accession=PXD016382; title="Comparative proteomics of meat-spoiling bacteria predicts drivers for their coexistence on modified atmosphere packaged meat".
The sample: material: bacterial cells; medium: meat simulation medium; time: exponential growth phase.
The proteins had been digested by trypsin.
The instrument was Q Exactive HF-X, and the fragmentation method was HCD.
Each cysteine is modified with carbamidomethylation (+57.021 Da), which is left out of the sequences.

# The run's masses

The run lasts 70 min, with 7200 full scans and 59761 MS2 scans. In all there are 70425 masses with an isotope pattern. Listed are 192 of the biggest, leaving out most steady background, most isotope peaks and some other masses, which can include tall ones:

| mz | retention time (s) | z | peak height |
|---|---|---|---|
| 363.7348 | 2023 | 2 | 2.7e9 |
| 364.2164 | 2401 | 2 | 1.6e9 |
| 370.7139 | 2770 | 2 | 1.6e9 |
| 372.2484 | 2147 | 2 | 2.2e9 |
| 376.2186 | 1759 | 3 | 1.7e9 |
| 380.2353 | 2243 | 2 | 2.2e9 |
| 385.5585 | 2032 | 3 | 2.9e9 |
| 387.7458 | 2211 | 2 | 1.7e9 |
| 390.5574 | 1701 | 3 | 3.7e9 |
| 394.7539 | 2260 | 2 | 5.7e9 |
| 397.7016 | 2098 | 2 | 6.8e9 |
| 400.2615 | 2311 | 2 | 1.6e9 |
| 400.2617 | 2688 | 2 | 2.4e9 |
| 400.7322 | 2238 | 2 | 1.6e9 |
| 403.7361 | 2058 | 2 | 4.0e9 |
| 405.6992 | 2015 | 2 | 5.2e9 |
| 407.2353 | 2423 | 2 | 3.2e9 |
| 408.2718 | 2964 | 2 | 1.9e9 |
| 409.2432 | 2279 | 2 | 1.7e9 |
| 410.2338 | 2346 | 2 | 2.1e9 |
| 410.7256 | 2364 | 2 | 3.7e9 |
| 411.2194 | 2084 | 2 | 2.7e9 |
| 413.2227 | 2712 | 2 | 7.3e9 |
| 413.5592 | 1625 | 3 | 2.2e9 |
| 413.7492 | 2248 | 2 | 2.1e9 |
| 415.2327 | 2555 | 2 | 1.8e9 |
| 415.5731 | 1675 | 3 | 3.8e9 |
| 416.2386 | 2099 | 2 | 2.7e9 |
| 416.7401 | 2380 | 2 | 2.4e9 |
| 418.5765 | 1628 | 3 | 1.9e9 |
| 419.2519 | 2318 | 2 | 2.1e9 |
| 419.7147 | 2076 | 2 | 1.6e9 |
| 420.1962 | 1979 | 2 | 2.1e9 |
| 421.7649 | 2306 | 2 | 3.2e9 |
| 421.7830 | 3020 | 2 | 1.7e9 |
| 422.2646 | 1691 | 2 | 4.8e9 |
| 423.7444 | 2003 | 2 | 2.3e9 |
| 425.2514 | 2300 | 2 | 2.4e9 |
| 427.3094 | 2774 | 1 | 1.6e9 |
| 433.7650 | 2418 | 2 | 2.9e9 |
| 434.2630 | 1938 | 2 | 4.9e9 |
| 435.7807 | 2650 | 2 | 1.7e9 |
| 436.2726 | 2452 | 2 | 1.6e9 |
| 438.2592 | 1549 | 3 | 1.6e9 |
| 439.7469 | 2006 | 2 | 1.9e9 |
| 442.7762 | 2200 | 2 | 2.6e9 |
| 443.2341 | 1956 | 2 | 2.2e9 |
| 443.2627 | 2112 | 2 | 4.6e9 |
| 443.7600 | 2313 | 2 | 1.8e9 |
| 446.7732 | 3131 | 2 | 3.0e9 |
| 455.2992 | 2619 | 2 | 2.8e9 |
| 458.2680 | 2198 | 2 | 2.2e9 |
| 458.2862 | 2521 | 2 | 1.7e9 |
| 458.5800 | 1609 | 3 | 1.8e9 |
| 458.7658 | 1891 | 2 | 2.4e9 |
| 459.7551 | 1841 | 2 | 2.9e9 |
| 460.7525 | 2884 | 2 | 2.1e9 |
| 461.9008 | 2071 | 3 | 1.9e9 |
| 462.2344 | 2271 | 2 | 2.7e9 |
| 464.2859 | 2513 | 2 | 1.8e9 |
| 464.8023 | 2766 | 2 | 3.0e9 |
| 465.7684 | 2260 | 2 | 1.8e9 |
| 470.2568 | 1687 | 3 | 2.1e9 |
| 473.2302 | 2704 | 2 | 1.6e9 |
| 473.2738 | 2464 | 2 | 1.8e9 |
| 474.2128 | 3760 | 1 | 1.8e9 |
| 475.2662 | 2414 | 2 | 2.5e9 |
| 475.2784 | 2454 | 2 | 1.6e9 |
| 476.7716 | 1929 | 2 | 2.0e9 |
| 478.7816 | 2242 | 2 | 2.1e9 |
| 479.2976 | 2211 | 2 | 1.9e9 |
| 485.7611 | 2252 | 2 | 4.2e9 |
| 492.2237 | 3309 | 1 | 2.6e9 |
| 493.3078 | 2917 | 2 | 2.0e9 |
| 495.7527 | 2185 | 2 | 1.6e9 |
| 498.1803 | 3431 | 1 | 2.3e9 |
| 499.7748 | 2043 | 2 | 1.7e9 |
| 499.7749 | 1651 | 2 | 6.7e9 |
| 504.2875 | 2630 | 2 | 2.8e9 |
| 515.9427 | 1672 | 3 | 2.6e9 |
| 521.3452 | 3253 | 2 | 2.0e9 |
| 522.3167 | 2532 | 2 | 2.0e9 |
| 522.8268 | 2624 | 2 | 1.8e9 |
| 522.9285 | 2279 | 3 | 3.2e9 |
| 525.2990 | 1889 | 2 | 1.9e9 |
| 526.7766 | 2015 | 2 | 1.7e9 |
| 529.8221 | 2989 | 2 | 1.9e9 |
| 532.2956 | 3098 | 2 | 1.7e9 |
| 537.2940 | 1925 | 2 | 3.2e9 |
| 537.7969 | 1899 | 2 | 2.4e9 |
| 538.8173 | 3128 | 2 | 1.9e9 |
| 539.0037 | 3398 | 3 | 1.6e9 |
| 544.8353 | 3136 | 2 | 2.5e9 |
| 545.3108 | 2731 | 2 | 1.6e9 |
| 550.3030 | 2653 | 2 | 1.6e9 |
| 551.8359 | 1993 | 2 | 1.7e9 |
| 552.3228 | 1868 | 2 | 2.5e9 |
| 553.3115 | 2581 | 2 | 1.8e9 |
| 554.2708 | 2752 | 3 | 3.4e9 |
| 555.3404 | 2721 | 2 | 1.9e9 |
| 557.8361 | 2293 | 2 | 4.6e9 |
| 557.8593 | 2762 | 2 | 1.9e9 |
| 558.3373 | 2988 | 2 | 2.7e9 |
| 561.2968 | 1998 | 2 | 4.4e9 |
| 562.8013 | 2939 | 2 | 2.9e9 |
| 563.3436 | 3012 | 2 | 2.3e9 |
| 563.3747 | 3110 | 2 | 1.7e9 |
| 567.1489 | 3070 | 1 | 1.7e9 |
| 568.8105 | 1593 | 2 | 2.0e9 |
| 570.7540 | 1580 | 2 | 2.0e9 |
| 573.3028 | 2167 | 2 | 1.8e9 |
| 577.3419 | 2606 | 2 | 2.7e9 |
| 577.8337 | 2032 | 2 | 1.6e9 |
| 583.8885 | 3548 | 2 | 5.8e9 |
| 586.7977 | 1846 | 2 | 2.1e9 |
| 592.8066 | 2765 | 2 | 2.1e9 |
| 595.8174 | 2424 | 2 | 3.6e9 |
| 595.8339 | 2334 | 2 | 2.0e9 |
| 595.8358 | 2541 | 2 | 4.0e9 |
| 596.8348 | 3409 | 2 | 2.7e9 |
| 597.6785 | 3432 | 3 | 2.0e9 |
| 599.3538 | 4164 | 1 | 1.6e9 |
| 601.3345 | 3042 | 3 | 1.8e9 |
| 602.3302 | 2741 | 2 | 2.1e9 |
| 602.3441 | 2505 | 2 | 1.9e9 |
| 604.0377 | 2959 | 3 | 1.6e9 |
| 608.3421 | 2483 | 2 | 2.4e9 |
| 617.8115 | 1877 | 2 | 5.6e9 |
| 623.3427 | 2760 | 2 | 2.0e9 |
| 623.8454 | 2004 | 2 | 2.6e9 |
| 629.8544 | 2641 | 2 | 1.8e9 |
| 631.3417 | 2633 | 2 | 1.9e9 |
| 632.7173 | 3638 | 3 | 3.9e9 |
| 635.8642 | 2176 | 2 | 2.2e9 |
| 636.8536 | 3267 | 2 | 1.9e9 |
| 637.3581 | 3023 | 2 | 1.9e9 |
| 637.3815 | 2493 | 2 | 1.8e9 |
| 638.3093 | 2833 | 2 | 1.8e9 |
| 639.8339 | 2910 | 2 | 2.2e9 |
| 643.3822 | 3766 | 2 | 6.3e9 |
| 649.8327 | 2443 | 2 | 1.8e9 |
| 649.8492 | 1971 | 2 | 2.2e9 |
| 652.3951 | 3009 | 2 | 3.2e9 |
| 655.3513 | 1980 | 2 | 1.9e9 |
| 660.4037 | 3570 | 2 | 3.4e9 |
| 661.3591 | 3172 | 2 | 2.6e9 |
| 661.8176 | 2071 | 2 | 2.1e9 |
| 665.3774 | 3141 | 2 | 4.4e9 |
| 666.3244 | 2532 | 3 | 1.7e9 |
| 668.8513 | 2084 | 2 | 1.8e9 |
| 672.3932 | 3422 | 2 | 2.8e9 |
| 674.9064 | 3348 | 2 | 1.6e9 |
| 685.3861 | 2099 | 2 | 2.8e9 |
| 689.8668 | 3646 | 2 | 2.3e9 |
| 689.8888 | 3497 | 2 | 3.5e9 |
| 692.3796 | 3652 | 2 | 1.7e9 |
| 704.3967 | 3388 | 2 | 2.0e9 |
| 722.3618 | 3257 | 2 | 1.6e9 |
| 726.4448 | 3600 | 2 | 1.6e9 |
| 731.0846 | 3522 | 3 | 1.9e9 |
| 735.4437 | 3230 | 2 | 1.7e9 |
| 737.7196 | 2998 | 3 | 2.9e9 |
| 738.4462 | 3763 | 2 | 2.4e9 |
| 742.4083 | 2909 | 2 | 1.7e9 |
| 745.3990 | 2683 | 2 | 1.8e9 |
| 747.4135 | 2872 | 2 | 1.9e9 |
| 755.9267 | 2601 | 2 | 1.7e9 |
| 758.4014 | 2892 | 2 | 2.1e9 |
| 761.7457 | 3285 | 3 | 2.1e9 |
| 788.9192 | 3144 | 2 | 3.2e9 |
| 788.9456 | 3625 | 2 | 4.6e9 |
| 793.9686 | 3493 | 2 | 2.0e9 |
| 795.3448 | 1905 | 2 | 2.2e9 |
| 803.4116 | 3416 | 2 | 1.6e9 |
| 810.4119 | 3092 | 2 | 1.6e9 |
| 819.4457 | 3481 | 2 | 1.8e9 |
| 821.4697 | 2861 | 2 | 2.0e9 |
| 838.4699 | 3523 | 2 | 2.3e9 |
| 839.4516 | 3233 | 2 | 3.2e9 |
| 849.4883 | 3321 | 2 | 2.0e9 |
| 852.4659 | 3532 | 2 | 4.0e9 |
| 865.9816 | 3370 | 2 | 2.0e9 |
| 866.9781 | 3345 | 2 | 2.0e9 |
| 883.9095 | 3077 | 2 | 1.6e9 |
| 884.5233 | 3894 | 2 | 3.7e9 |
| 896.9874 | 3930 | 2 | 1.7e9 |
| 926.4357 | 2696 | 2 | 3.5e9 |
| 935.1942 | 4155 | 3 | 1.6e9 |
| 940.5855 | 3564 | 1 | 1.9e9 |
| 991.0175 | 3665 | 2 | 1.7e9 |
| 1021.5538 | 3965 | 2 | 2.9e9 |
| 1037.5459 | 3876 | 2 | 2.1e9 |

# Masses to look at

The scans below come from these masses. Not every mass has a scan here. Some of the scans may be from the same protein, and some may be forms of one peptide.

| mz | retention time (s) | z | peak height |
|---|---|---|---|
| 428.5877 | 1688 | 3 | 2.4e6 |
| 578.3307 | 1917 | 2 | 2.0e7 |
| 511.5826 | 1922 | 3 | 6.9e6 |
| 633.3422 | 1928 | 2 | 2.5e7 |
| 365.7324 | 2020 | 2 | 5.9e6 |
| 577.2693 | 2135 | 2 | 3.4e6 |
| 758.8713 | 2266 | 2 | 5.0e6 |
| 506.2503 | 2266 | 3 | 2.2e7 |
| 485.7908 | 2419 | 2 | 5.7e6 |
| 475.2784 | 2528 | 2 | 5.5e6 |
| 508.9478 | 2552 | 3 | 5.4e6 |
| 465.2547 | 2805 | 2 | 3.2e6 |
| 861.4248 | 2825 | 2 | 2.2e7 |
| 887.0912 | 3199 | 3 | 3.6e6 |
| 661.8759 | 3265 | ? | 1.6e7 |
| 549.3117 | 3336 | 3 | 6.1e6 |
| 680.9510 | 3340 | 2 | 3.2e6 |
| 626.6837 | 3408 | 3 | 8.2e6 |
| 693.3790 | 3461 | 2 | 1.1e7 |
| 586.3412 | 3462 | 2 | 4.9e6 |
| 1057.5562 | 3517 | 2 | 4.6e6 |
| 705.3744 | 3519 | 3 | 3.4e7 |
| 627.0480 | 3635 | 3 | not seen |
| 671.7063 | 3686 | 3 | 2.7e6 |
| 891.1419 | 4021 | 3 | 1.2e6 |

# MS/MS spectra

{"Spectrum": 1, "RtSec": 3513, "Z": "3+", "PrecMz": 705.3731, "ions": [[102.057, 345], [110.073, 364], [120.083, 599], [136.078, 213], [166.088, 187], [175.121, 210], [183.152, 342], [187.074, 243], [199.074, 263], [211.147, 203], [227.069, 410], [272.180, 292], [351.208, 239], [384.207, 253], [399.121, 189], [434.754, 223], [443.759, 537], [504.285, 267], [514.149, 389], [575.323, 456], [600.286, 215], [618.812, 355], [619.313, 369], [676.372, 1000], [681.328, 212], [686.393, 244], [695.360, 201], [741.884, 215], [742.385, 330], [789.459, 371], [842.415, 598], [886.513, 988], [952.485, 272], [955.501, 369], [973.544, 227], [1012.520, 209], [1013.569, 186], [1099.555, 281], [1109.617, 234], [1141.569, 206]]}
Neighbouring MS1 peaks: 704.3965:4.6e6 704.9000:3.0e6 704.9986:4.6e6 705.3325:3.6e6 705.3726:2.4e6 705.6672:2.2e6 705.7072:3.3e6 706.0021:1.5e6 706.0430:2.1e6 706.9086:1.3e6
Proposed sequence: DFIHSIEIGESPLTAESIR
ID confidence: 99%
Lower-ranked matches: none close
From: Gfo/Idh/MocA family oxidoreductase (CNY62_00460, A0A1D2KSX1)
Fragment matches: E immonium (102.057) | H immonium (110.073) | F immonium (120.083) | y1+ (175.121) | int(PL-CO) (183.152) | int(GE) (187.074) | int(PL) (211.147) | y8-H2O++ (434.754) | y8++ (443.759) | y4+ (504.285) | y5+ (575.323) | b5+ (600.286) | y6+ (676.372) | b6-H2O+ (695.360) | y7+ (789.459) | b7+ (842.415) | y8+ (886.513) | b8+ (955.501) | y9+ (973.544) | b9+ (1012.520) | b10+ (1141.569)

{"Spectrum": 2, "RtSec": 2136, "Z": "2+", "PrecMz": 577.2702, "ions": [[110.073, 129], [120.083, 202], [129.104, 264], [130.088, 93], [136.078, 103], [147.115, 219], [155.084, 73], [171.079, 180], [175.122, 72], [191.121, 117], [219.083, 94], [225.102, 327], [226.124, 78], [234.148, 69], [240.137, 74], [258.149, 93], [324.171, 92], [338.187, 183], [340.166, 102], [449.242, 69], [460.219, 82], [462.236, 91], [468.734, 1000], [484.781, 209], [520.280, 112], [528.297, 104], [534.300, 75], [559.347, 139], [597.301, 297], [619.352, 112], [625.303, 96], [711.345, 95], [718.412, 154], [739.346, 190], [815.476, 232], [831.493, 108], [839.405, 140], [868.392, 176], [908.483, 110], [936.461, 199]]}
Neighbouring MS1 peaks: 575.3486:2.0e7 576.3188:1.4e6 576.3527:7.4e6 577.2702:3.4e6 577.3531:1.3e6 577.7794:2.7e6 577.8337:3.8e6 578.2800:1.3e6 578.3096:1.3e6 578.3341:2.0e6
Proposed sequence: N[Deamidated]GLENYDTAR
ID confidence: 85%
Lower-ranked matches: none close
From: Deoxyribodipyrimidine photo-lyase (CNY62_02955, A0A1D2L5Q7)
Fragment matches: Y immonium (136.078) | y1+ (175.122) | a3+ (258.149) | y4+ (462.236) | y5+ (625.303) | y6+ (739.346) | y7+ (868.392)

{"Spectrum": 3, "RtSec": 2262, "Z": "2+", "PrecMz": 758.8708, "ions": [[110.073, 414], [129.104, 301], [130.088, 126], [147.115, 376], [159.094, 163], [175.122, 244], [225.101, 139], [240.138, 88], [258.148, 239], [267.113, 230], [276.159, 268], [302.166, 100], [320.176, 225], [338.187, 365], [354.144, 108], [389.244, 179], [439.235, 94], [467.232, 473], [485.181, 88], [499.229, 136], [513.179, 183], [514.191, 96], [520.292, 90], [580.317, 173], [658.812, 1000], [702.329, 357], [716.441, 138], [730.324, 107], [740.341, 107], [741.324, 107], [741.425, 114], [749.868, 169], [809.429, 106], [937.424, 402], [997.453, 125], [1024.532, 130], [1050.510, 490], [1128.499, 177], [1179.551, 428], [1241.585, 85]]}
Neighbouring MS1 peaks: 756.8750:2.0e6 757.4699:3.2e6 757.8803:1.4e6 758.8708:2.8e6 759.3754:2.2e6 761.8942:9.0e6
Proposed sequence: LSHEICEQMLEK
ID confidence: 99%
Lower-ranked matches: none close
From: Gfo/Idh/MocA family oxidoreductase (CNY62_00460, A0A1D2KSX1)
Fragment matches: H immonium (110.073) | y1-H2O+ (129.104) | y1-NH3+ (130.088) | y1+ (147.115) | int(SH) (225.101) | y2-H2O+ (258.148) | int(HE) (267.113) | y2+ (276.159) | b3-H2O+ (320.176) | b3+ (338.187) | int(SHE) (354.144) | y3+ (389.244) | a4+ (439.235) | b4+ (467.232) | b8++ (499.229) | y4+ (520.292) | b5+ (580.317) | y10++ (658.812) | y11++ (702.329) | prec-H2O++ (749.868) | y7+ (937.424) | b8+ (997.453) | y8+ (1050.510) | b9+ (1128.499) | y9+ (1179.551) | b10+ (1241.585)

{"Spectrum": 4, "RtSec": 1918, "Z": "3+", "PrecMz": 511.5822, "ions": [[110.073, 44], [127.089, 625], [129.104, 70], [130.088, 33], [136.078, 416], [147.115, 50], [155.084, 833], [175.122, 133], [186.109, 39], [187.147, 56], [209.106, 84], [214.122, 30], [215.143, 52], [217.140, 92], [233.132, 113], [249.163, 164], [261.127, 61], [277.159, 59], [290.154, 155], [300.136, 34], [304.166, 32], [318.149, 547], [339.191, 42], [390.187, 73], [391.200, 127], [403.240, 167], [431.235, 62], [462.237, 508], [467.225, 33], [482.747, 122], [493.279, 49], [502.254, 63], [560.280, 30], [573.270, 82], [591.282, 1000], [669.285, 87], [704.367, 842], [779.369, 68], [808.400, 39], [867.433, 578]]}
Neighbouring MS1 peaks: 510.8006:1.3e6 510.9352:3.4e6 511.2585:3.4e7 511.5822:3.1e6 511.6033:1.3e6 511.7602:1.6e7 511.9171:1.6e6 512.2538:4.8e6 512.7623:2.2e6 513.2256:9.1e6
Proposed sequence: LSHEICEQM[Oxidation]LEK
ID confidence: 60%
Lower-ranked matches: none close
From: Gfo/Idh/MocA family oxidoreductase (CNY62_00460, A0A1D2KSX1), if the peptide is right
Fragment matches: H immonium (110.073) | y1-NH3+ (130.088) | y1+ (147.115) | b4+ (467.225)

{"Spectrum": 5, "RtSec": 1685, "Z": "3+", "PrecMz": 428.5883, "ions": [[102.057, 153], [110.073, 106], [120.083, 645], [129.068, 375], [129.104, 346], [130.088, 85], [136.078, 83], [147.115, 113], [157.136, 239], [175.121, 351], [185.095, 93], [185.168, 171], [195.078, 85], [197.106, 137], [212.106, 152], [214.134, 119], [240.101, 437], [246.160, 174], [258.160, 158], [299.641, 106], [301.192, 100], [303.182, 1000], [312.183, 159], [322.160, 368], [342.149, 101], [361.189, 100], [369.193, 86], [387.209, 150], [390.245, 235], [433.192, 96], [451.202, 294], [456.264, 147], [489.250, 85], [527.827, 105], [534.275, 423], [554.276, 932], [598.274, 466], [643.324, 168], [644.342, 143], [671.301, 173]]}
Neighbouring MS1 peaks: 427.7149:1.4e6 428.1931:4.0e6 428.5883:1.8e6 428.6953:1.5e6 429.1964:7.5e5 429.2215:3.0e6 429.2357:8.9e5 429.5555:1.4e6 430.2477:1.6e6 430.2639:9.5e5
Proposed sequence: DPQKLEQLGKK
ID confidence: 60%
Lower-ranked matches: none close
From: Gfo/Idh/MocA family oxidoreductase (CNY62_00460, A0A1D2KSX1), if the peptide is right
Fragment matches: y1-NH3+ (130.088) | y1+ (147.115) | a2+ (185.095) | b2-H2O+ (195.078)

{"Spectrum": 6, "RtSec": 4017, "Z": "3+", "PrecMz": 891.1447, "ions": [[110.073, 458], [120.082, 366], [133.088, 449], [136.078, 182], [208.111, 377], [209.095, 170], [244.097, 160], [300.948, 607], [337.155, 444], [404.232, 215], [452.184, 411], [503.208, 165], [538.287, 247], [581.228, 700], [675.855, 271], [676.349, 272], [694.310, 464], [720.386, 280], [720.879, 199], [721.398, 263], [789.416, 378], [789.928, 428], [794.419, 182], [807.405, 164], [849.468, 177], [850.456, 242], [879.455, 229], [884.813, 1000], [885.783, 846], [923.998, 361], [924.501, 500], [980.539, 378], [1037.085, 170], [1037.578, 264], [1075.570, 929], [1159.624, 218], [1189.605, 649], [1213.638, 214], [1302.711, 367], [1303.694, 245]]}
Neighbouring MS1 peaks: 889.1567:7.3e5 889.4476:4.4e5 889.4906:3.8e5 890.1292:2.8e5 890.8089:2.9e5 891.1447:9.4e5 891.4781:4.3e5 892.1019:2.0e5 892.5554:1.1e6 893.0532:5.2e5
Proposed sequence: QPQDELLFLFHLNPEQFAVGTAR with an M+1 precursor
ID confidence: 80%
Lower-ranked matches: Q[Deamidated]PQDELLFLFHLNPEQFAVGTAR (confidence 10%)
A deamidated peptide is hard to tell from a heavier isotope of the unmodified one.
From: Deoxyribodipyrimidine photo-lyase (CNY62_02955, A0A1D2L5Q7)
Fragment matches under the best match: H immonium (110.073) | F immonium (120.082) | b2-H2O+ (208.111) | b2-NH3+ (209.095) | int(QD) (244.097) | b3-NH3+ (337.155) | y4+ (404.232) | b4-NH3+ (452.184) | y10++ (538.287) | b5-NH3+ (581.228) | b11-H2O++ (675.855) | b11-NH3++ (676.349) | b6-NH3+ (694.310) | y13++ (720.386) | y7+ (721.398) | b13-H2O++ (789.416) | b7-NH3+ (807.405) | y8+ (849.468) | y15++ (850.456) | prec-H2O+++ (884.813) | y16++ (923.998) | y16++ isotope (924.501) | y17++ (980.539) | y18++ (1037.085) | y18++ isotope (1037.578) | y10+ (1075.570) | y11+ (1189.605) | b10-H2O+ (1213.638) | y12+ (1302.711)

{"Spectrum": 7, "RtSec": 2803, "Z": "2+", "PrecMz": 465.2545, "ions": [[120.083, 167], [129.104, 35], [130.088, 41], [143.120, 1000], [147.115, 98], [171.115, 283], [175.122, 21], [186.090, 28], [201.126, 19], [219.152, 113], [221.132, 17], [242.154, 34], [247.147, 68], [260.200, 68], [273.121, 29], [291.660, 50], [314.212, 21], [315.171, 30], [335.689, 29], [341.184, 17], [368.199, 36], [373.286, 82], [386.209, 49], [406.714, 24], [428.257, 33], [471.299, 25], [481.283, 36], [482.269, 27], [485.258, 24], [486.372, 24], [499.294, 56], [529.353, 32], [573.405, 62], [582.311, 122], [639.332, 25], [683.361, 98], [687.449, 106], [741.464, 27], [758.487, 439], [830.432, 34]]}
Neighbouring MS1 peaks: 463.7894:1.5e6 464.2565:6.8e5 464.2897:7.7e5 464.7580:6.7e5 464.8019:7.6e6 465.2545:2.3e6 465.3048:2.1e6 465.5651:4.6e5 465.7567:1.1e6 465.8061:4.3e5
Proposed sequence: VFTPYFR
ID confidence: 99%
Lower-ranked matches: none close
From: Deoxyribodipyrimidine photo-lyase (CNY62_02955, A0A1D2L5Q7)
Fragment matches: F immonium (120.083) | y1+ (175.122) | a2+ (219.152) | b2+ (247.147) | y4++ (291.660) | y6-H2O++ (406.714) | y3+ (485.258) | y4+ (582.311) | y5+ (683.361) | y6+ (830.432)
Probable co-eluting peptide: GIANSILIK (2+), giving y1+ (147.115) | b2+ (171.115) | b3+ (242.154) | y2+ (260.200) | y3+ (373.286) | y4+ (486.372) | y5+ (573.405) | y6+ (687.449) | y7+ (758.487)

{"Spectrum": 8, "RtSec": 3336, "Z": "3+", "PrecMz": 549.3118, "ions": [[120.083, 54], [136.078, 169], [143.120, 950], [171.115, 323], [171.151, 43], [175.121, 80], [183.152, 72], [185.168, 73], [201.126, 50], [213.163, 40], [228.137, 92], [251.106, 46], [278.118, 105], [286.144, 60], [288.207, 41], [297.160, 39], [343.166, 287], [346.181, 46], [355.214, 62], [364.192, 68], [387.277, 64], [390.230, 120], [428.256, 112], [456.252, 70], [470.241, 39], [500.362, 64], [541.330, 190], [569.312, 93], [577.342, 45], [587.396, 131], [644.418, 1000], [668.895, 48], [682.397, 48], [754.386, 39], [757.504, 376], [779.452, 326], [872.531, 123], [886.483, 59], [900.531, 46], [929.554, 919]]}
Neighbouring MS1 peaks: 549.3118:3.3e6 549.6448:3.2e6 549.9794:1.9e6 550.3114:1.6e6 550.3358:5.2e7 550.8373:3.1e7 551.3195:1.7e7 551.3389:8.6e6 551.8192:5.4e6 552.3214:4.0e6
Proposed sequence: YNISYIIPIVDHAK
ID confidence: 99%
Lower-ranked matches: none close
From: Deoxyribodipyrimidine photo-lyase (CNY62_02955, A0A1D2L5Q7)
Fragment matches: Y immonium (136.078) | y2-NH3+ (201.126) | b2+ (278.118) | y3+ (355.214) | y7++ (390.230) | y4+ (470.241) | y5+ (569.312) | y6+ (682.397) | b6+ (754.386) | y7+ (779.452)

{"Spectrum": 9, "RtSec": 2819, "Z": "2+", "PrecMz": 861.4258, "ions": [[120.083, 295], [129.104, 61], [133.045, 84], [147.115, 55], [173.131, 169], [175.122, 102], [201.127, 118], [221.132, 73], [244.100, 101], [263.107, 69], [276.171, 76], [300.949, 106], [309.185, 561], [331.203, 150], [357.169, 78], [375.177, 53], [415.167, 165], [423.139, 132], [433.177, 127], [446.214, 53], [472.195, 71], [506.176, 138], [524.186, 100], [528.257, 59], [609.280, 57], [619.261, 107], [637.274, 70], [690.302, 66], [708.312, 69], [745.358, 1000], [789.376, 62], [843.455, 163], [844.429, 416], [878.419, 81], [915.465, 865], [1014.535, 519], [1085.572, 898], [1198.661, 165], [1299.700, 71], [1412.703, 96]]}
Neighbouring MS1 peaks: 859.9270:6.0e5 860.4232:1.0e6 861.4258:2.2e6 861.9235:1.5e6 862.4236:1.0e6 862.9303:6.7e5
Proposed sequence: FDCTIAVAVPNEETR
ID confidence: 99%
Lower-ranked matches: none close
From: dITP/XTP pyrophosphatase (rdgB, A0A1D2L735)
Fragment matches: F immonium (120.083) | C(cam) immonium (133.045) | y1+ (175.122) | b2+ (263.107) | y2+ (276.171) | int(CTI) (375.177) | b3+ (423.139) | int(CTIA) (446.214) | b4-H2O+ (506.176) | b4+ (524.186) | a5+ (609.280) | b5-H2O+ (619.261) | b5+ (637.274) | b6-H2O+ (690.302) | b6+ (708.312) | y6+ (745.358) | b7-H2O+ (789.376) | y7+ (844.429) | b8+ (878.419) | y8+ (915.465) | y9+ (1014.535) | y10+ (1085.572) | y11+ (1198.661) | y12+ (1299.700)

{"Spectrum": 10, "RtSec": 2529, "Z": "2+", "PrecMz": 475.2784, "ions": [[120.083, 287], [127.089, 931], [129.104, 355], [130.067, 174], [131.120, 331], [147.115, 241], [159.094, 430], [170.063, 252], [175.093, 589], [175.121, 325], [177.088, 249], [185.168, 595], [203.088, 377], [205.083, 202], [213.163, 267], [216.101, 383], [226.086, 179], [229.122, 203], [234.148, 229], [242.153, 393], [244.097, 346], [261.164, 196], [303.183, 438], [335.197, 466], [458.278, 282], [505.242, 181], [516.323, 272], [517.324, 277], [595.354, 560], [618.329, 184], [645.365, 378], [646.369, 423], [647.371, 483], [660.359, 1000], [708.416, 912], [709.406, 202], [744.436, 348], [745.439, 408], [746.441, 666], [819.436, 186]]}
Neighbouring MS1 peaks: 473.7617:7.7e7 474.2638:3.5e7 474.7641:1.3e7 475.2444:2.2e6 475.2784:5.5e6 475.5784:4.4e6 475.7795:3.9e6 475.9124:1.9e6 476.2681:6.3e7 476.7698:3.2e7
Proposed sequence: IQFITAEK
ID confidence: 90%
Lower-ranked matches: none close
From: Deoxyribodipyrimidine photo-lyase (CNY62_02955, A0A1D2L5Q7)
Fragment matches: F immonium (120.083) | y1+ (147.115) | b2+ (242.153) | y7-NH3+ (819.436)

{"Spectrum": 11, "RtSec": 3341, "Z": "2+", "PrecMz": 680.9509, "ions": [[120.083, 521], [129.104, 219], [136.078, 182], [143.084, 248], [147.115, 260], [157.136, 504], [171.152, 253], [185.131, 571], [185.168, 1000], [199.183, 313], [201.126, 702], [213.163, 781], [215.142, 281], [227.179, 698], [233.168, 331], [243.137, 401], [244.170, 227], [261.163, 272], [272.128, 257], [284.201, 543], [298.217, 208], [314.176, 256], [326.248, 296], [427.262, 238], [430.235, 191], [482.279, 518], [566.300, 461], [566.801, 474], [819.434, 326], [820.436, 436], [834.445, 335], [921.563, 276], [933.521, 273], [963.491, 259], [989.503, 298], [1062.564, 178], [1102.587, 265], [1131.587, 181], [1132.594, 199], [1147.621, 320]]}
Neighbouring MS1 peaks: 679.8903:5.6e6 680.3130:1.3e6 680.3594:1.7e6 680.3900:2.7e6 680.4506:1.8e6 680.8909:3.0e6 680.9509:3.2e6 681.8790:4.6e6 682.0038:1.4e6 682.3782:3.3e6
Proposed sequence: LLVLGGIVIPHTK with an M+1 precursor
ID confidence: 75%
Lower-ranked matches: none close
From: 2-C-methyl-D-erythritol 2,4-cyclodiphosphate synthase (ispF, A0A1D2JVB8), if the peptide is right
Fragment matches: y1-H2O+ (129.104) | y1+ (147.115) | a2+ (199.183) | b2+ (227.179) | b3+ (326.248) | y4+ (482.279) | y9+ (921.563)

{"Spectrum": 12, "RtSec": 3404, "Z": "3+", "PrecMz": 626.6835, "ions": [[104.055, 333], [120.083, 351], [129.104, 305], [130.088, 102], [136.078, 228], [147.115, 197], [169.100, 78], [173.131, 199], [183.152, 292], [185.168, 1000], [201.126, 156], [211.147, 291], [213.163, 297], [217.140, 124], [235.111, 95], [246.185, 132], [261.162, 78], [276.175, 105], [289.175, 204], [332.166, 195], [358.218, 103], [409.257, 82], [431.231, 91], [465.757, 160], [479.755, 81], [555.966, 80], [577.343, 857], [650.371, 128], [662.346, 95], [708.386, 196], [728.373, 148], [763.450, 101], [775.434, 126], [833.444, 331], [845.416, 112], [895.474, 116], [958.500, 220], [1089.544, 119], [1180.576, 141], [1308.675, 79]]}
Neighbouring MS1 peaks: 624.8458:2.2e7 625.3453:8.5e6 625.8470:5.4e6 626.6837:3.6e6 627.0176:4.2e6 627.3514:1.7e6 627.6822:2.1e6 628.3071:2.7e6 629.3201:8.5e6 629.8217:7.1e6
Proposed sequence: VIPLFKDDELMPAYVK
ID confidence: 99%
Lower-ranked matches: none close
From: Type VII secretion system protein EssD-like domain-containing protein (BTBSAS_10176, A0A2X0RVZ4)
Fragment matches: M immonium (104.055) | F immonium (120.083) | y1-H2O+ (129.104) | y1-NH3+ (130.088) | Y immonium (136.078) | y1+ (147.115) | int(PA) (169.100) | int(IP-CO) (183.152) | a2+ (185.168) | int(IP) (211.147) | b2+ (213.163) | int(AY) (235.111) | y2+ (246.185) | int(LF) (261.162) | int(FK) (276.175) | y5++ (289.175) | int(PAY) (332.166) | int(PLF) (358.218) | y14+++ (555.966) | y5+ (577.343) | y6+ (708.386) | y12++ (728.373) | y14++ (833.444) | y10+ (1180.576) | y11+ (1308.675)

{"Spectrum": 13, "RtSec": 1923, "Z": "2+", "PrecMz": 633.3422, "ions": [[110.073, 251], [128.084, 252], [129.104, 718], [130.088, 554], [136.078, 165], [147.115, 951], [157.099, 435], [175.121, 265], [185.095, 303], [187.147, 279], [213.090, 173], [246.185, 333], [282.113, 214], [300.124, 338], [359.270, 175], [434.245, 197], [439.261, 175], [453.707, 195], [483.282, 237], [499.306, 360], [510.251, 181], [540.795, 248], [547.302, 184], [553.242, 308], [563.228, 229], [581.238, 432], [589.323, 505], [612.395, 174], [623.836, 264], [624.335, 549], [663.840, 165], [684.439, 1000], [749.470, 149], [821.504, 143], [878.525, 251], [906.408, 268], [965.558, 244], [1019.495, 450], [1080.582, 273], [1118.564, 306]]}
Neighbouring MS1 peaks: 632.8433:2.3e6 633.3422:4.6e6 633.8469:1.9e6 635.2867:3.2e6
Proposed sequence: SPDSGHPVELVK with an M+1 precursor
ID confidence: 90%
Lower-ranked matches: none close
From: Methionine--tRNA ligase (metS, A0A1D2KGM5)
Fragment matches: H immonium (110.073) | y1-H2O+ (129.104) | y1-NH3+ (130.088) | y1+ (147.115) | a2+ (157.099) | b2+ (185.095) | int(PD) (213.090) | y2+ (246.185) | b3-H2O+ (282.113) | b3+ (300.124) | y3+ (359.270) | int(PVEL) (439.261) | b9++ (453.707) | y9++ (483.282) | b10++ (510.251) | y10++ (540.795) | a6+ (553.242) | b6-H2O+ (563.228) | b6+ (581.238) | y11++ (589.323) | prec-H2O++ (623.836) | prec-H2O++ isotope (624.335) | y6+ (684.439) | y7+ (821.504) | y8+ (878.525) | b9+ (906.408) | y9+ (965.558) | b10+ (1019.495) | y10+ (1080.582) | b11+ (1118.564)

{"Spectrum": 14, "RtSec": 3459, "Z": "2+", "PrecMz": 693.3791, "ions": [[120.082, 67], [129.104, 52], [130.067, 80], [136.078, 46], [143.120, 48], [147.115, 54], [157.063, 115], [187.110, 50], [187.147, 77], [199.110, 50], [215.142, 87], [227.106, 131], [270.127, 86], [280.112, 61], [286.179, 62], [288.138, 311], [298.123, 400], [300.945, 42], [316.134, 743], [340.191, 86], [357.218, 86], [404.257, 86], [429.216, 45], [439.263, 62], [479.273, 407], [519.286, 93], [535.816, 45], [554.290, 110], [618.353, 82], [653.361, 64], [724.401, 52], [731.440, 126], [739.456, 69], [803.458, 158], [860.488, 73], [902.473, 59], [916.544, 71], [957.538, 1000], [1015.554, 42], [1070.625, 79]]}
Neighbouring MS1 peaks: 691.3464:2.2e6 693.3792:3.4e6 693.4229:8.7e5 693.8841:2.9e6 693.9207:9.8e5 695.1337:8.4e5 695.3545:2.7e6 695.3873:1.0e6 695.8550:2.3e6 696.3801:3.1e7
Proposed sequence: EWIPELVDVASK
ID confidence: 99%
Lower-ranked matches: none close
From: Deoxyribodipyrimidine photo-lyase (CNY62_02955, A0A1D2L5Q7)
Fragment matches: y1-H2O+ (129.104) | y1+ (147.115) | int(PE-CO) (199.110) | int(PE) (227.106) | a2+ (288.138) | b2-H2O+ (298.123) | b2+ (316.134) | int(IPE) (340.191) | y7-H2O++ (357.218) | y4+ (404.257) | b3+ (429.216) | int(PELV) (439.263) | y9++ (479.273) | y5+ (519.286) | y10++ (535.816) | int(PELVD) (554.290) | y6+ (618.353) | int(PELVDV) (653.361) | y7+ (731.440) | y8+ (860.488) | y9+ (957.538) | y10+ (1070.625)

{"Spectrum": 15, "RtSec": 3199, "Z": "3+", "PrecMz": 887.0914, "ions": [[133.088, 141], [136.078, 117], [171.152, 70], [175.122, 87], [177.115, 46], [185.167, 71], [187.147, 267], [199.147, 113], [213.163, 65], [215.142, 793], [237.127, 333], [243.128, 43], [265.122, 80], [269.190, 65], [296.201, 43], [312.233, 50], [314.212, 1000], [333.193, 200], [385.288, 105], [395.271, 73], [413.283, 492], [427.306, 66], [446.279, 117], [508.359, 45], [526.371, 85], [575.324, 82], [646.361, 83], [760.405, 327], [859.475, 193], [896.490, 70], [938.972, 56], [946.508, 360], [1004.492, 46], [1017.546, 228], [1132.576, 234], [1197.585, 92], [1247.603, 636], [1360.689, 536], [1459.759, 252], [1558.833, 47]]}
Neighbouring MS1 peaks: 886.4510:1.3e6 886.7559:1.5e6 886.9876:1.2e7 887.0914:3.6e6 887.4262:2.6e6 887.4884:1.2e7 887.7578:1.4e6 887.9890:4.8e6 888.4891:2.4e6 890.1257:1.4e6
Proposed sequence: TYSGNQMTTTQFTDWESTLYKR with an M+1 precursor
ID confidence: 90%
Lower-ranked matches: none close
From: Gfo/Idh/MocA family oxidoreductase (CNY62_00460, A0A1D2KSX1)
Fragment matches: Y immonium (136.078) | y1+ (175.122) | a2+ (237.127) | b2+ (265.122) | y7+ (896.490) | y15++ (938.972) | y16++ (1004.492)

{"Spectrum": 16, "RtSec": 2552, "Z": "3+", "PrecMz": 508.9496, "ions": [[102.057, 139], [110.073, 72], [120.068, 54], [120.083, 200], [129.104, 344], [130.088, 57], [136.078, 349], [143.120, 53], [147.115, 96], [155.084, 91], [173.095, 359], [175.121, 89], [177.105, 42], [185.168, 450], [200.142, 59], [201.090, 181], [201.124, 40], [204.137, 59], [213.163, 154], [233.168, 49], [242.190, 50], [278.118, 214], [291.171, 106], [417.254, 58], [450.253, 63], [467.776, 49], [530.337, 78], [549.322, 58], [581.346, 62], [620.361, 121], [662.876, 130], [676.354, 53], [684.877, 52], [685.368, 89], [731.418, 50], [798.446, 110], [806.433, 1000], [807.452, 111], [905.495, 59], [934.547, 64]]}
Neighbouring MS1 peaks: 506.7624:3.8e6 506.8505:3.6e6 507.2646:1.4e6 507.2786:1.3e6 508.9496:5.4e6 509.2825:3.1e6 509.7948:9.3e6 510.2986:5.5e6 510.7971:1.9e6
Proposed sequence: AEYNIKPTGFISGK
ID confidence: 99%
Lower-ranked matches: none close
From: Type VII secretion system protein EssD-like domain-containing protein (BTBSAS_10176, A0A2X0RVZ4)
Fragment matches: E immonium (102.057) | F immonium (120.083) | y1-H2O+ (129.104) | y1-NH3+ (130.088) | Y immonium (136.078) | y1+ (147.115) | a2+ (173.095) | b2+ (201.090) | int(IS) (201.124) | y2+ (204.137) | int(IK) (242.190) | int(YN) (278.118) | y3+ (291.171) | y9++ (467.776) | y11++ (581.346) | y12++ (662.876) | y9+ (934.547)

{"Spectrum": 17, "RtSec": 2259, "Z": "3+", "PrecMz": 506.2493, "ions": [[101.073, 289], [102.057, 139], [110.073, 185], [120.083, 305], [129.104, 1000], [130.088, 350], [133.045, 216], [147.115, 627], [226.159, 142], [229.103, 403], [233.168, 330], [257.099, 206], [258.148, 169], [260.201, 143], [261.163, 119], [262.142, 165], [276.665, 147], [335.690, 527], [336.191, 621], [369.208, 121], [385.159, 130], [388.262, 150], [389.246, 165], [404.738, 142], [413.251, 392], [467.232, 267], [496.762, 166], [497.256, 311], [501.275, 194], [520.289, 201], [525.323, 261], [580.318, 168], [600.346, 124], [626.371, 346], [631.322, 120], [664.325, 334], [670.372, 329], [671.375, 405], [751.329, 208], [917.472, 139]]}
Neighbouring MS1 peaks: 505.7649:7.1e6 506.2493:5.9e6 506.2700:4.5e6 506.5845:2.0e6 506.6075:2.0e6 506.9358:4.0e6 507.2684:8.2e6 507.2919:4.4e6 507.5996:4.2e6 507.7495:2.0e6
Same neutral mass as scan 3, in a different charge state and at about the same time. Recurring here: scan 3's b4+, b5+, y1+, y3+ and y4+.
Proposed sequence: LSHEICEQMLEK
ID confidence: 90%
Lower-ranked matches: none close
From: Gfo/Idh/MocA family oxidoreductase (CNY62_00460, A0A1D2KSX1)
Fragment matches: Q immonium (101.073) | E immonium (102.057) | H immonium (110.073) | y1-H2O+ (129.104) | y1-NH3+ (130.088) | C(cam) immonium (133.045) | y1+ (147.115) | y2-H2O+ (258.148) | y3+ (389.246) | b4+ (467.232) | y4+ (520.289) | b5+ (580.318) | y5-NH3+ (631.322)

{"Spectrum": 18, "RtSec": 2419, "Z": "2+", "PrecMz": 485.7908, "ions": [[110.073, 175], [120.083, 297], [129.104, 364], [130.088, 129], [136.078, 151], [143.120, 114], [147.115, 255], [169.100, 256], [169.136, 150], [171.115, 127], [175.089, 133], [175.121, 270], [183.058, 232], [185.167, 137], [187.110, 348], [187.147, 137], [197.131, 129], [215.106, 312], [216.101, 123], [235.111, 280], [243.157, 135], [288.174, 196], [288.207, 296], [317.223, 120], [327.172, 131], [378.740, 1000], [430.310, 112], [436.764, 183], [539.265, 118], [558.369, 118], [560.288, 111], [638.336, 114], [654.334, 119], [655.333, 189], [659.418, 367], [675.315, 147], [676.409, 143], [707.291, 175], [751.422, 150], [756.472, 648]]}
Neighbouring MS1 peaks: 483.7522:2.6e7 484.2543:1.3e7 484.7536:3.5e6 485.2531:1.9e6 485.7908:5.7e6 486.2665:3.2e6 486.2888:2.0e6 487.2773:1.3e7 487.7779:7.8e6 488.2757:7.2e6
Proposed sequence: VDPTQIGIK
ID confidence: 99%
Lower-ranked matches: none close
From: 2-C-methyl-D-erythritol 2,4-cyclodiphosphate synthase (ispF, A0A1D2JVB8)
Fragment matches: y1-H2O+ (129.104) | y1-NH3+ (130.088) | int(IG-CO) (143.120) | y1+ (147.115) | int(IG) (171.115) | a2+ (187.110) | b2+ (215.106) | y3+ (317.223) | int(PTQ) (327.172) | y7++ (378.740) | y4+ (430.310) | y5+ (558.369) | y6+ (659.418) | y7+ (756.472)

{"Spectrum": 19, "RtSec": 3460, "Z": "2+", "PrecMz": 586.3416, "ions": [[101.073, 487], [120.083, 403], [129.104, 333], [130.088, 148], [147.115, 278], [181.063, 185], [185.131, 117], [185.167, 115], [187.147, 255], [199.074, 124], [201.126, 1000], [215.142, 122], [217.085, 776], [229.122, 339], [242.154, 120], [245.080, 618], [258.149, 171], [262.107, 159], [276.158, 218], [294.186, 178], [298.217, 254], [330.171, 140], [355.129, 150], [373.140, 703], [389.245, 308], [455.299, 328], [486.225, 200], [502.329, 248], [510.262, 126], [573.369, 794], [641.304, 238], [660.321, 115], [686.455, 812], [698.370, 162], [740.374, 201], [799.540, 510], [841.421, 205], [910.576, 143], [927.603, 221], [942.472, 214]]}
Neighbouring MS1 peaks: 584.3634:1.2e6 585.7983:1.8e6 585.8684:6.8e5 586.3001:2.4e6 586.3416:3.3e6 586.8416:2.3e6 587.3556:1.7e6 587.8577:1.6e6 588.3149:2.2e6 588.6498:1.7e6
Proposed sequence: DEQLIALLEK
ID confidence: 99%
Lower-ranked matches: none close
From: Deoxyribodipyrimidine photo-lyase (CNY62_02955, A0A1D2L5Q7)
Fragment matches: Q immonium (101.073) | y1-H2O+ (129.104) | y1-NH3+ (130.088) | y1+ (147.115) | int(IA) (185.131) | a2+ (217.085) | int(QL) (242.154) | b2+ (245.080) | y2-H2O+ (258.149) | y2+ (276.158) | int(LIA) (298.217) | b3-H2O+ (355.129) | b3+ (373.140) | y3+ (389.245) | y8-H2O++ (455.299) | b4+ (486.225) | y4+ (502.329) | y5+ (573.369) | y6+ (686.455) | y7+ (799.540) | y8-NH3+ (910.576) | y8+ (927.603)
Probable co-eluting peptide: DLTTVMSEFK (2+), giving b2+ (229.122) | y2+ (294.186) | b3+ (330.171) | y4+ (510.262) | y5+ (641.304) | y6+ (740.374) | y7+ (841.421) | y8+ (942.472)

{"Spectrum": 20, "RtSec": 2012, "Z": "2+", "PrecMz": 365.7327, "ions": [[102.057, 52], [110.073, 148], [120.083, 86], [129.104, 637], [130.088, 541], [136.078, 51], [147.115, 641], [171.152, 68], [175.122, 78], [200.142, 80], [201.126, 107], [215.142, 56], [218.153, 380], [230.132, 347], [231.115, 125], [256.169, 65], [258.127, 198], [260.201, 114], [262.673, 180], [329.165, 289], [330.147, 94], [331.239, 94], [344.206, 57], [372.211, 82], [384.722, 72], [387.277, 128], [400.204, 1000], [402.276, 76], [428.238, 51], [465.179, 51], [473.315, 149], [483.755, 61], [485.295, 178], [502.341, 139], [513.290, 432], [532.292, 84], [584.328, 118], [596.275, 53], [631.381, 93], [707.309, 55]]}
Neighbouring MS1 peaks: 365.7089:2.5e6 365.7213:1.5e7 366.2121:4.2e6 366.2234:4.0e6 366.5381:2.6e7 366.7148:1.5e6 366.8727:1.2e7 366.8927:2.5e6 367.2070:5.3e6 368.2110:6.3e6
Proposed sequence: KAEAIAK
ID confidence: 98%
Lower-ranked matches: none close
From: dITP/XTP pyrophosphatase (rdgB, A0A1D2L735)
Fragment matches: E immonium (102.057) | y1-H2O+ (129.104) | y1-NH3+ (130.088) | y1+ (147.115) | b2+ (200.142) | y2-NH3+ (201.126) | y2+ (218.153) | int(AIA) (256.169) | y3+ (331.239) | y4+ (402.276)

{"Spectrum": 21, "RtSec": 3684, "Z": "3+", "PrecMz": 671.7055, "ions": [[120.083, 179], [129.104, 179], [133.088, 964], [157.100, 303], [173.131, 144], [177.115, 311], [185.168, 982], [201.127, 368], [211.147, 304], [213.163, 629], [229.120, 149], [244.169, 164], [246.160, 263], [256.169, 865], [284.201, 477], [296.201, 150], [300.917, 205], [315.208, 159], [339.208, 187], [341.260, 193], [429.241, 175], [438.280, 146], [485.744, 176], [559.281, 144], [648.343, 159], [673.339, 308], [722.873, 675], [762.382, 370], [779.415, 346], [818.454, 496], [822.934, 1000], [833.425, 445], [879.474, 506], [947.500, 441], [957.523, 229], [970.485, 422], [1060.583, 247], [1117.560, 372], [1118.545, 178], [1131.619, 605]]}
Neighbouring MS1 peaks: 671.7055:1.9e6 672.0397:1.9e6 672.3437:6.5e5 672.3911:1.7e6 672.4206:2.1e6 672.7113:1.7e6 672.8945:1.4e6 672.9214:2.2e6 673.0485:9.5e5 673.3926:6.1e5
Proposed sequence: VGVLSIVEVFHAAQSTEAR
ID confidence: 99%
Lower-ranked matches: none close
From: Deoxyribodipyrimidine photo-lyase (CNY62_02955, A0A1D2L5Q7)
Fragment matches: F immonium (120.083) | a2+ (129.104) | b2+ (157.100) | int(LS-CO) (173.131) | int(LS) (201.127) | int(VE) (229.120) | y2+ (246.160) | b3+ (256.169) | int(SIVE) (429.241) | b5-H2O+ (438.280) | y9++ (485.744) | y10++ (559.281) | y12++ (673.339) | y13++ (722.873) | y7+ (762.382) | y14++ (779.415) | y15++ (822.934) | y8+ (833.425) | y16++ (879.474) | y18++ (957.523) | y9+ (970.485) | y10+ (1117.560)
Probable co-eluting peptide: LVALEGLAFDAPK (2+), giving b2+ (213.163) | y2+ (244.169) | b3+ (284.201) | y3+ (315.208) | y6+ (648.343) | y8+ (818.454) | y9+ (947.500) | y10+ (1060.583) | y11+ (1131.619)

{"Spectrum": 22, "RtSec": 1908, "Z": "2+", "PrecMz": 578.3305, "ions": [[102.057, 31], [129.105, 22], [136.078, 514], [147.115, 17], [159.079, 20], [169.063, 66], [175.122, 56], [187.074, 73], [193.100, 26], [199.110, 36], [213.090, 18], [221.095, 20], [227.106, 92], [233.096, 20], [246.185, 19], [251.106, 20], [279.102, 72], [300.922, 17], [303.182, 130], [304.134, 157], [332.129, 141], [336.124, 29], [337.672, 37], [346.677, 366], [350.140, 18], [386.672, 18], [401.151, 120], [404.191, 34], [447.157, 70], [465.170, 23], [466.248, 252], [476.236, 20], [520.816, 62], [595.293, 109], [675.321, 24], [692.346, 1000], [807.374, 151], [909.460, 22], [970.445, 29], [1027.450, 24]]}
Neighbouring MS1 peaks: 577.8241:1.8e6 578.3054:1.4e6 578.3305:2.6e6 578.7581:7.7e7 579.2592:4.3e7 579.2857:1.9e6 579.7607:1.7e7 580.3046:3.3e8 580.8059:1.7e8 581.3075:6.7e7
Proposed sequence: DPQKLEQLGK
ID confidence: 90%
Lower-ranked matches: none close
From: Gfo/Idh/MocA family oxidoreductase (CNY62_00460, A0A1D2KSX1)
Fragment matches: y1+ (147.115) | b2+ (213.090) | y9++ (520.816)

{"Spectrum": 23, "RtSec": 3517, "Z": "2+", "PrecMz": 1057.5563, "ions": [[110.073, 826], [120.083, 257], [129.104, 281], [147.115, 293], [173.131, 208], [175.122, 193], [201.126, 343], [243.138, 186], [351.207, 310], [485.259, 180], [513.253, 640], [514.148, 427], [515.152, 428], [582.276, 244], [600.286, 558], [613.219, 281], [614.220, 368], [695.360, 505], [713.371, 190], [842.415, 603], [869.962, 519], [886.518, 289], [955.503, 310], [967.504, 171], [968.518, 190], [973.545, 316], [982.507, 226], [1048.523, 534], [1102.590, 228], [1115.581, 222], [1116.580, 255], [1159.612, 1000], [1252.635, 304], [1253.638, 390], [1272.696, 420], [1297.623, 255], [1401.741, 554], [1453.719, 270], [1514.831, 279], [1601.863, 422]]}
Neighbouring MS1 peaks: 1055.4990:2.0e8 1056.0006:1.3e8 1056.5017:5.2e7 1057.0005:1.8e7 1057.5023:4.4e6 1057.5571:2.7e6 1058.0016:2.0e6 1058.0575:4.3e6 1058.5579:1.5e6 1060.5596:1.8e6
Same neutral mass as scan 1, at another charge and at about the same time. Shared peaks include that scan's b5+, b7+, b8+, y1+, y8+ and y9+.
Proposed sequence: DFIHSIEIGESPLTAESIR
ID confidence: 99%
Lower-ranked matches: none close
From: Gfo/Idh/MocA family oxidoreductase (CNY62_00460, A0A1D2KSX1)
Fragment matches: H immonium (110.073) | F immonium (120.083) | int(SI-CO) (173.131) | y1+ (175.122) | int(SI) (201.126) | int(IE) (243.138) | a4+ (485.259) | b4+ (513.253) | b5-H2O+ (582.276) | b5+ (600.286) | b6-H2O+ (695.360) | b6+ (713.371) | b7+ (842.415) | y16++ (869.962) | y8+ (886.518) | b8+ (955.503) | y9+ (973.545) | y10+ (1102.590) | y11+ (1159.612) | y12+ (1272.696) | y13+ (1401.741) | y14+ (1514.831) | y15+ (1601.863)

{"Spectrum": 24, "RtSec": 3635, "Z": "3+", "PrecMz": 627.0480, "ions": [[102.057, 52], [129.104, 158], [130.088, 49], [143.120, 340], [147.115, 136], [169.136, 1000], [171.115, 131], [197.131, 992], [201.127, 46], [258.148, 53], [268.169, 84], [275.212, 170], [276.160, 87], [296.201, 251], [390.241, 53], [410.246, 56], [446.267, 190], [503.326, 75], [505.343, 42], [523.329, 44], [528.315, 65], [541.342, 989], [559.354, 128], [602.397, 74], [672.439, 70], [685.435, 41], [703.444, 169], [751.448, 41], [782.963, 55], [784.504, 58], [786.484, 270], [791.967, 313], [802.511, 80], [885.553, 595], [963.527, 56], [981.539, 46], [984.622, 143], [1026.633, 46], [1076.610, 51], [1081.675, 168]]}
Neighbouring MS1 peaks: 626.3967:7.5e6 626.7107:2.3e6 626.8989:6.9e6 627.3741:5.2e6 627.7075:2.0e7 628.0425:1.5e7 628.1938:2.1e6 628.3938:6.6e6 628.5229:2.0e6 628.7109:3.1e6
Proposed sequence: unidentified

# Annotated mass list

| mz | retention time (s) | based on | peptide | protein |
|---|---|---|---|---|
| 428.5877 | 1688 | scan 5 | DPQKLEQLGKK (uncertain) | Gfo/Idh/MocA family oxidoreductase (A0A1D2KSX1), if the peptide is right |
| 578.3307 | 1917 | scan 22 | DPQKLEQLGK | Gfo/Idh/MocA family oxidoreductase (A0A1D2KSX1) |
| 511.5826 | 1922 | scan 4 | LSHEICEQM[Oxidation]LEK (uncertain) | Gfo/Idh/MocA family oxidoreductase (A0A1D2KSX1), if the peptide is right |
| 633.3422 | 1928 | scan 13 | SPDSGHPVELVK with an M+1 precursor | metS |
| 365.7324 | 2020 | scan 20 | KAEAIAK | rdgB |
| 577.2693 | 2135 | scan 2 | N[Deamidated]GLENYDTAR | Deoxyribodipyrimidine photo-lyase (A0A1D2L5Q7) |
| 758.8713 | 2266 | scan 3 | LSHEICEQMLEK | Gfo/Idh/MocA family oxidoreductase (A0A1D2KSX1) |
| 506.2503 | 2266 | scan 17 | LSHEICEQMLEK | Gfo/Idh/MocA family oxidoreductase (A0A1D2KSX1) |
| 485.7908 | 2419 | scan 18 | VDPTQIGIK | ispF |
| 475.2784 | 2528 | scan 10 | IQFITAEK | Deoxyribodipyrimidine photo-lyase (A0A1D2L5Q7) |
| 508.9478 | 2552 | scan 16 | AEYNIKPTGFISGK | Type VII secretion system protein EssD-like domain-containing protein (A0A2X0RVZ4) |
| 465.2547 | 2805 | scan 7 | VFTPYFR | Deoxyribodipyrimidine photo-lyase (A0A1D2L5Q7) |
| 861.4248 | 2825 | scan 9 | FDCTIAVAVPNEETR | rdgB |
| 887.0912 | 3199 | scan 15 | TYSGNQMTTTQFTDWESTLYKR with an M+1 precursor | Gfo/Idh/MocA family oxidoreductase (A0A1D2KSX1) |
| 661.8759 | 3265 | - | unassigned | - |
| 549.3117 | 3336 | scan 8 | YNISYIIPIVDHAK | Deoxyribodipyrimidine photo-lyase (A0A1D2L5Q7) |
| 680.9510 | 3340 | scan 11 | LLVLGGIVIPHTK with an M+1 precursor (uncertain) | ispF, if the peptide is right |
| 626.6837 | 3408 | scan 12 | VIPLFKDDELMPAYVK | Type VII secretion system protein EssD-like domain-containing protein (A0A2X0RVZ4) |
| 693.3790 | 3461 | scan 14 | EWIPELVDVASK | Deoxyribodipyrimidine photo-lyase (A0A1D2L5Q7) |
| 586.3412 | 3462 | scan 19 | DEQLIALLEK | Deoxyribodipyrimidine photo-lyase (A0A1D2L5Q7) |
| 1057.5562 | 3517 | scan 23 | DFIHSIEIGESPLTAESIR | Gfo/Idh/MocA family oxidoreductase (A0A1D2KSX1) |
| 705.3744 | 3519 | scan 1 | DFIHSIEIGESPLTAESIR | Gfo/Idh/MocA family oxidoreductase (A0A1D2KSX1) |
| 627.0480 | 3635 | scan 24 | unassigned | - |
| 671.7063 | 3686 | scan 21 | VGVLSIVEVFHAAQSTEAR | Deoxyribodipyrimidine photo-lyase (A0A1D2L5Q7) |
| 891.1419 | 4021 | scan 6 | QPQDELLFLFHLNPEQFAVGTAR with an M+1 precursor (uncertain) | Deoxyribodipyrimidine photo-lyase (A0A1D2L5Q7) |

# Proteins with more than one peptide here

- Scans 1, 3, 15, 17, 22 and 23: 4 peptides of Gfo/Idh/MocA family oxidoreductase (CNY62_00460, A0A1D2KSX1). These scans cover residues 36-45, 240-261 and 269-299 of its 303 residues. Scans 4 and 5 may belong here too.
- Scans 2, 6, 7, 8, 10, 14, 19 and 21: 8 peptides of Deoxyribodipyrimidine photo-lyase (CNY62_02955, A0A1D2L5Q7). These scans cover residues 27-49, 108-117, 146-152, 167-174, 218-227, 244-262, 412-423 and 431-444 of its 460 residues.
- Scans 9 and 20: 2 peptides of dITP/XTP pyrophosphatase (rdgB, A0A1D2L735). These scans cover residues 54-60 and 119-133 of its 202 residues.
- Scans 12 and 16: 2 peptides of Type VII secretion system protein EssD-like domain-containing protein (BTBSAS_10176, A0A2X0RVZ4). These scans cover residues 128-141 and 200-215 of its 237 residues.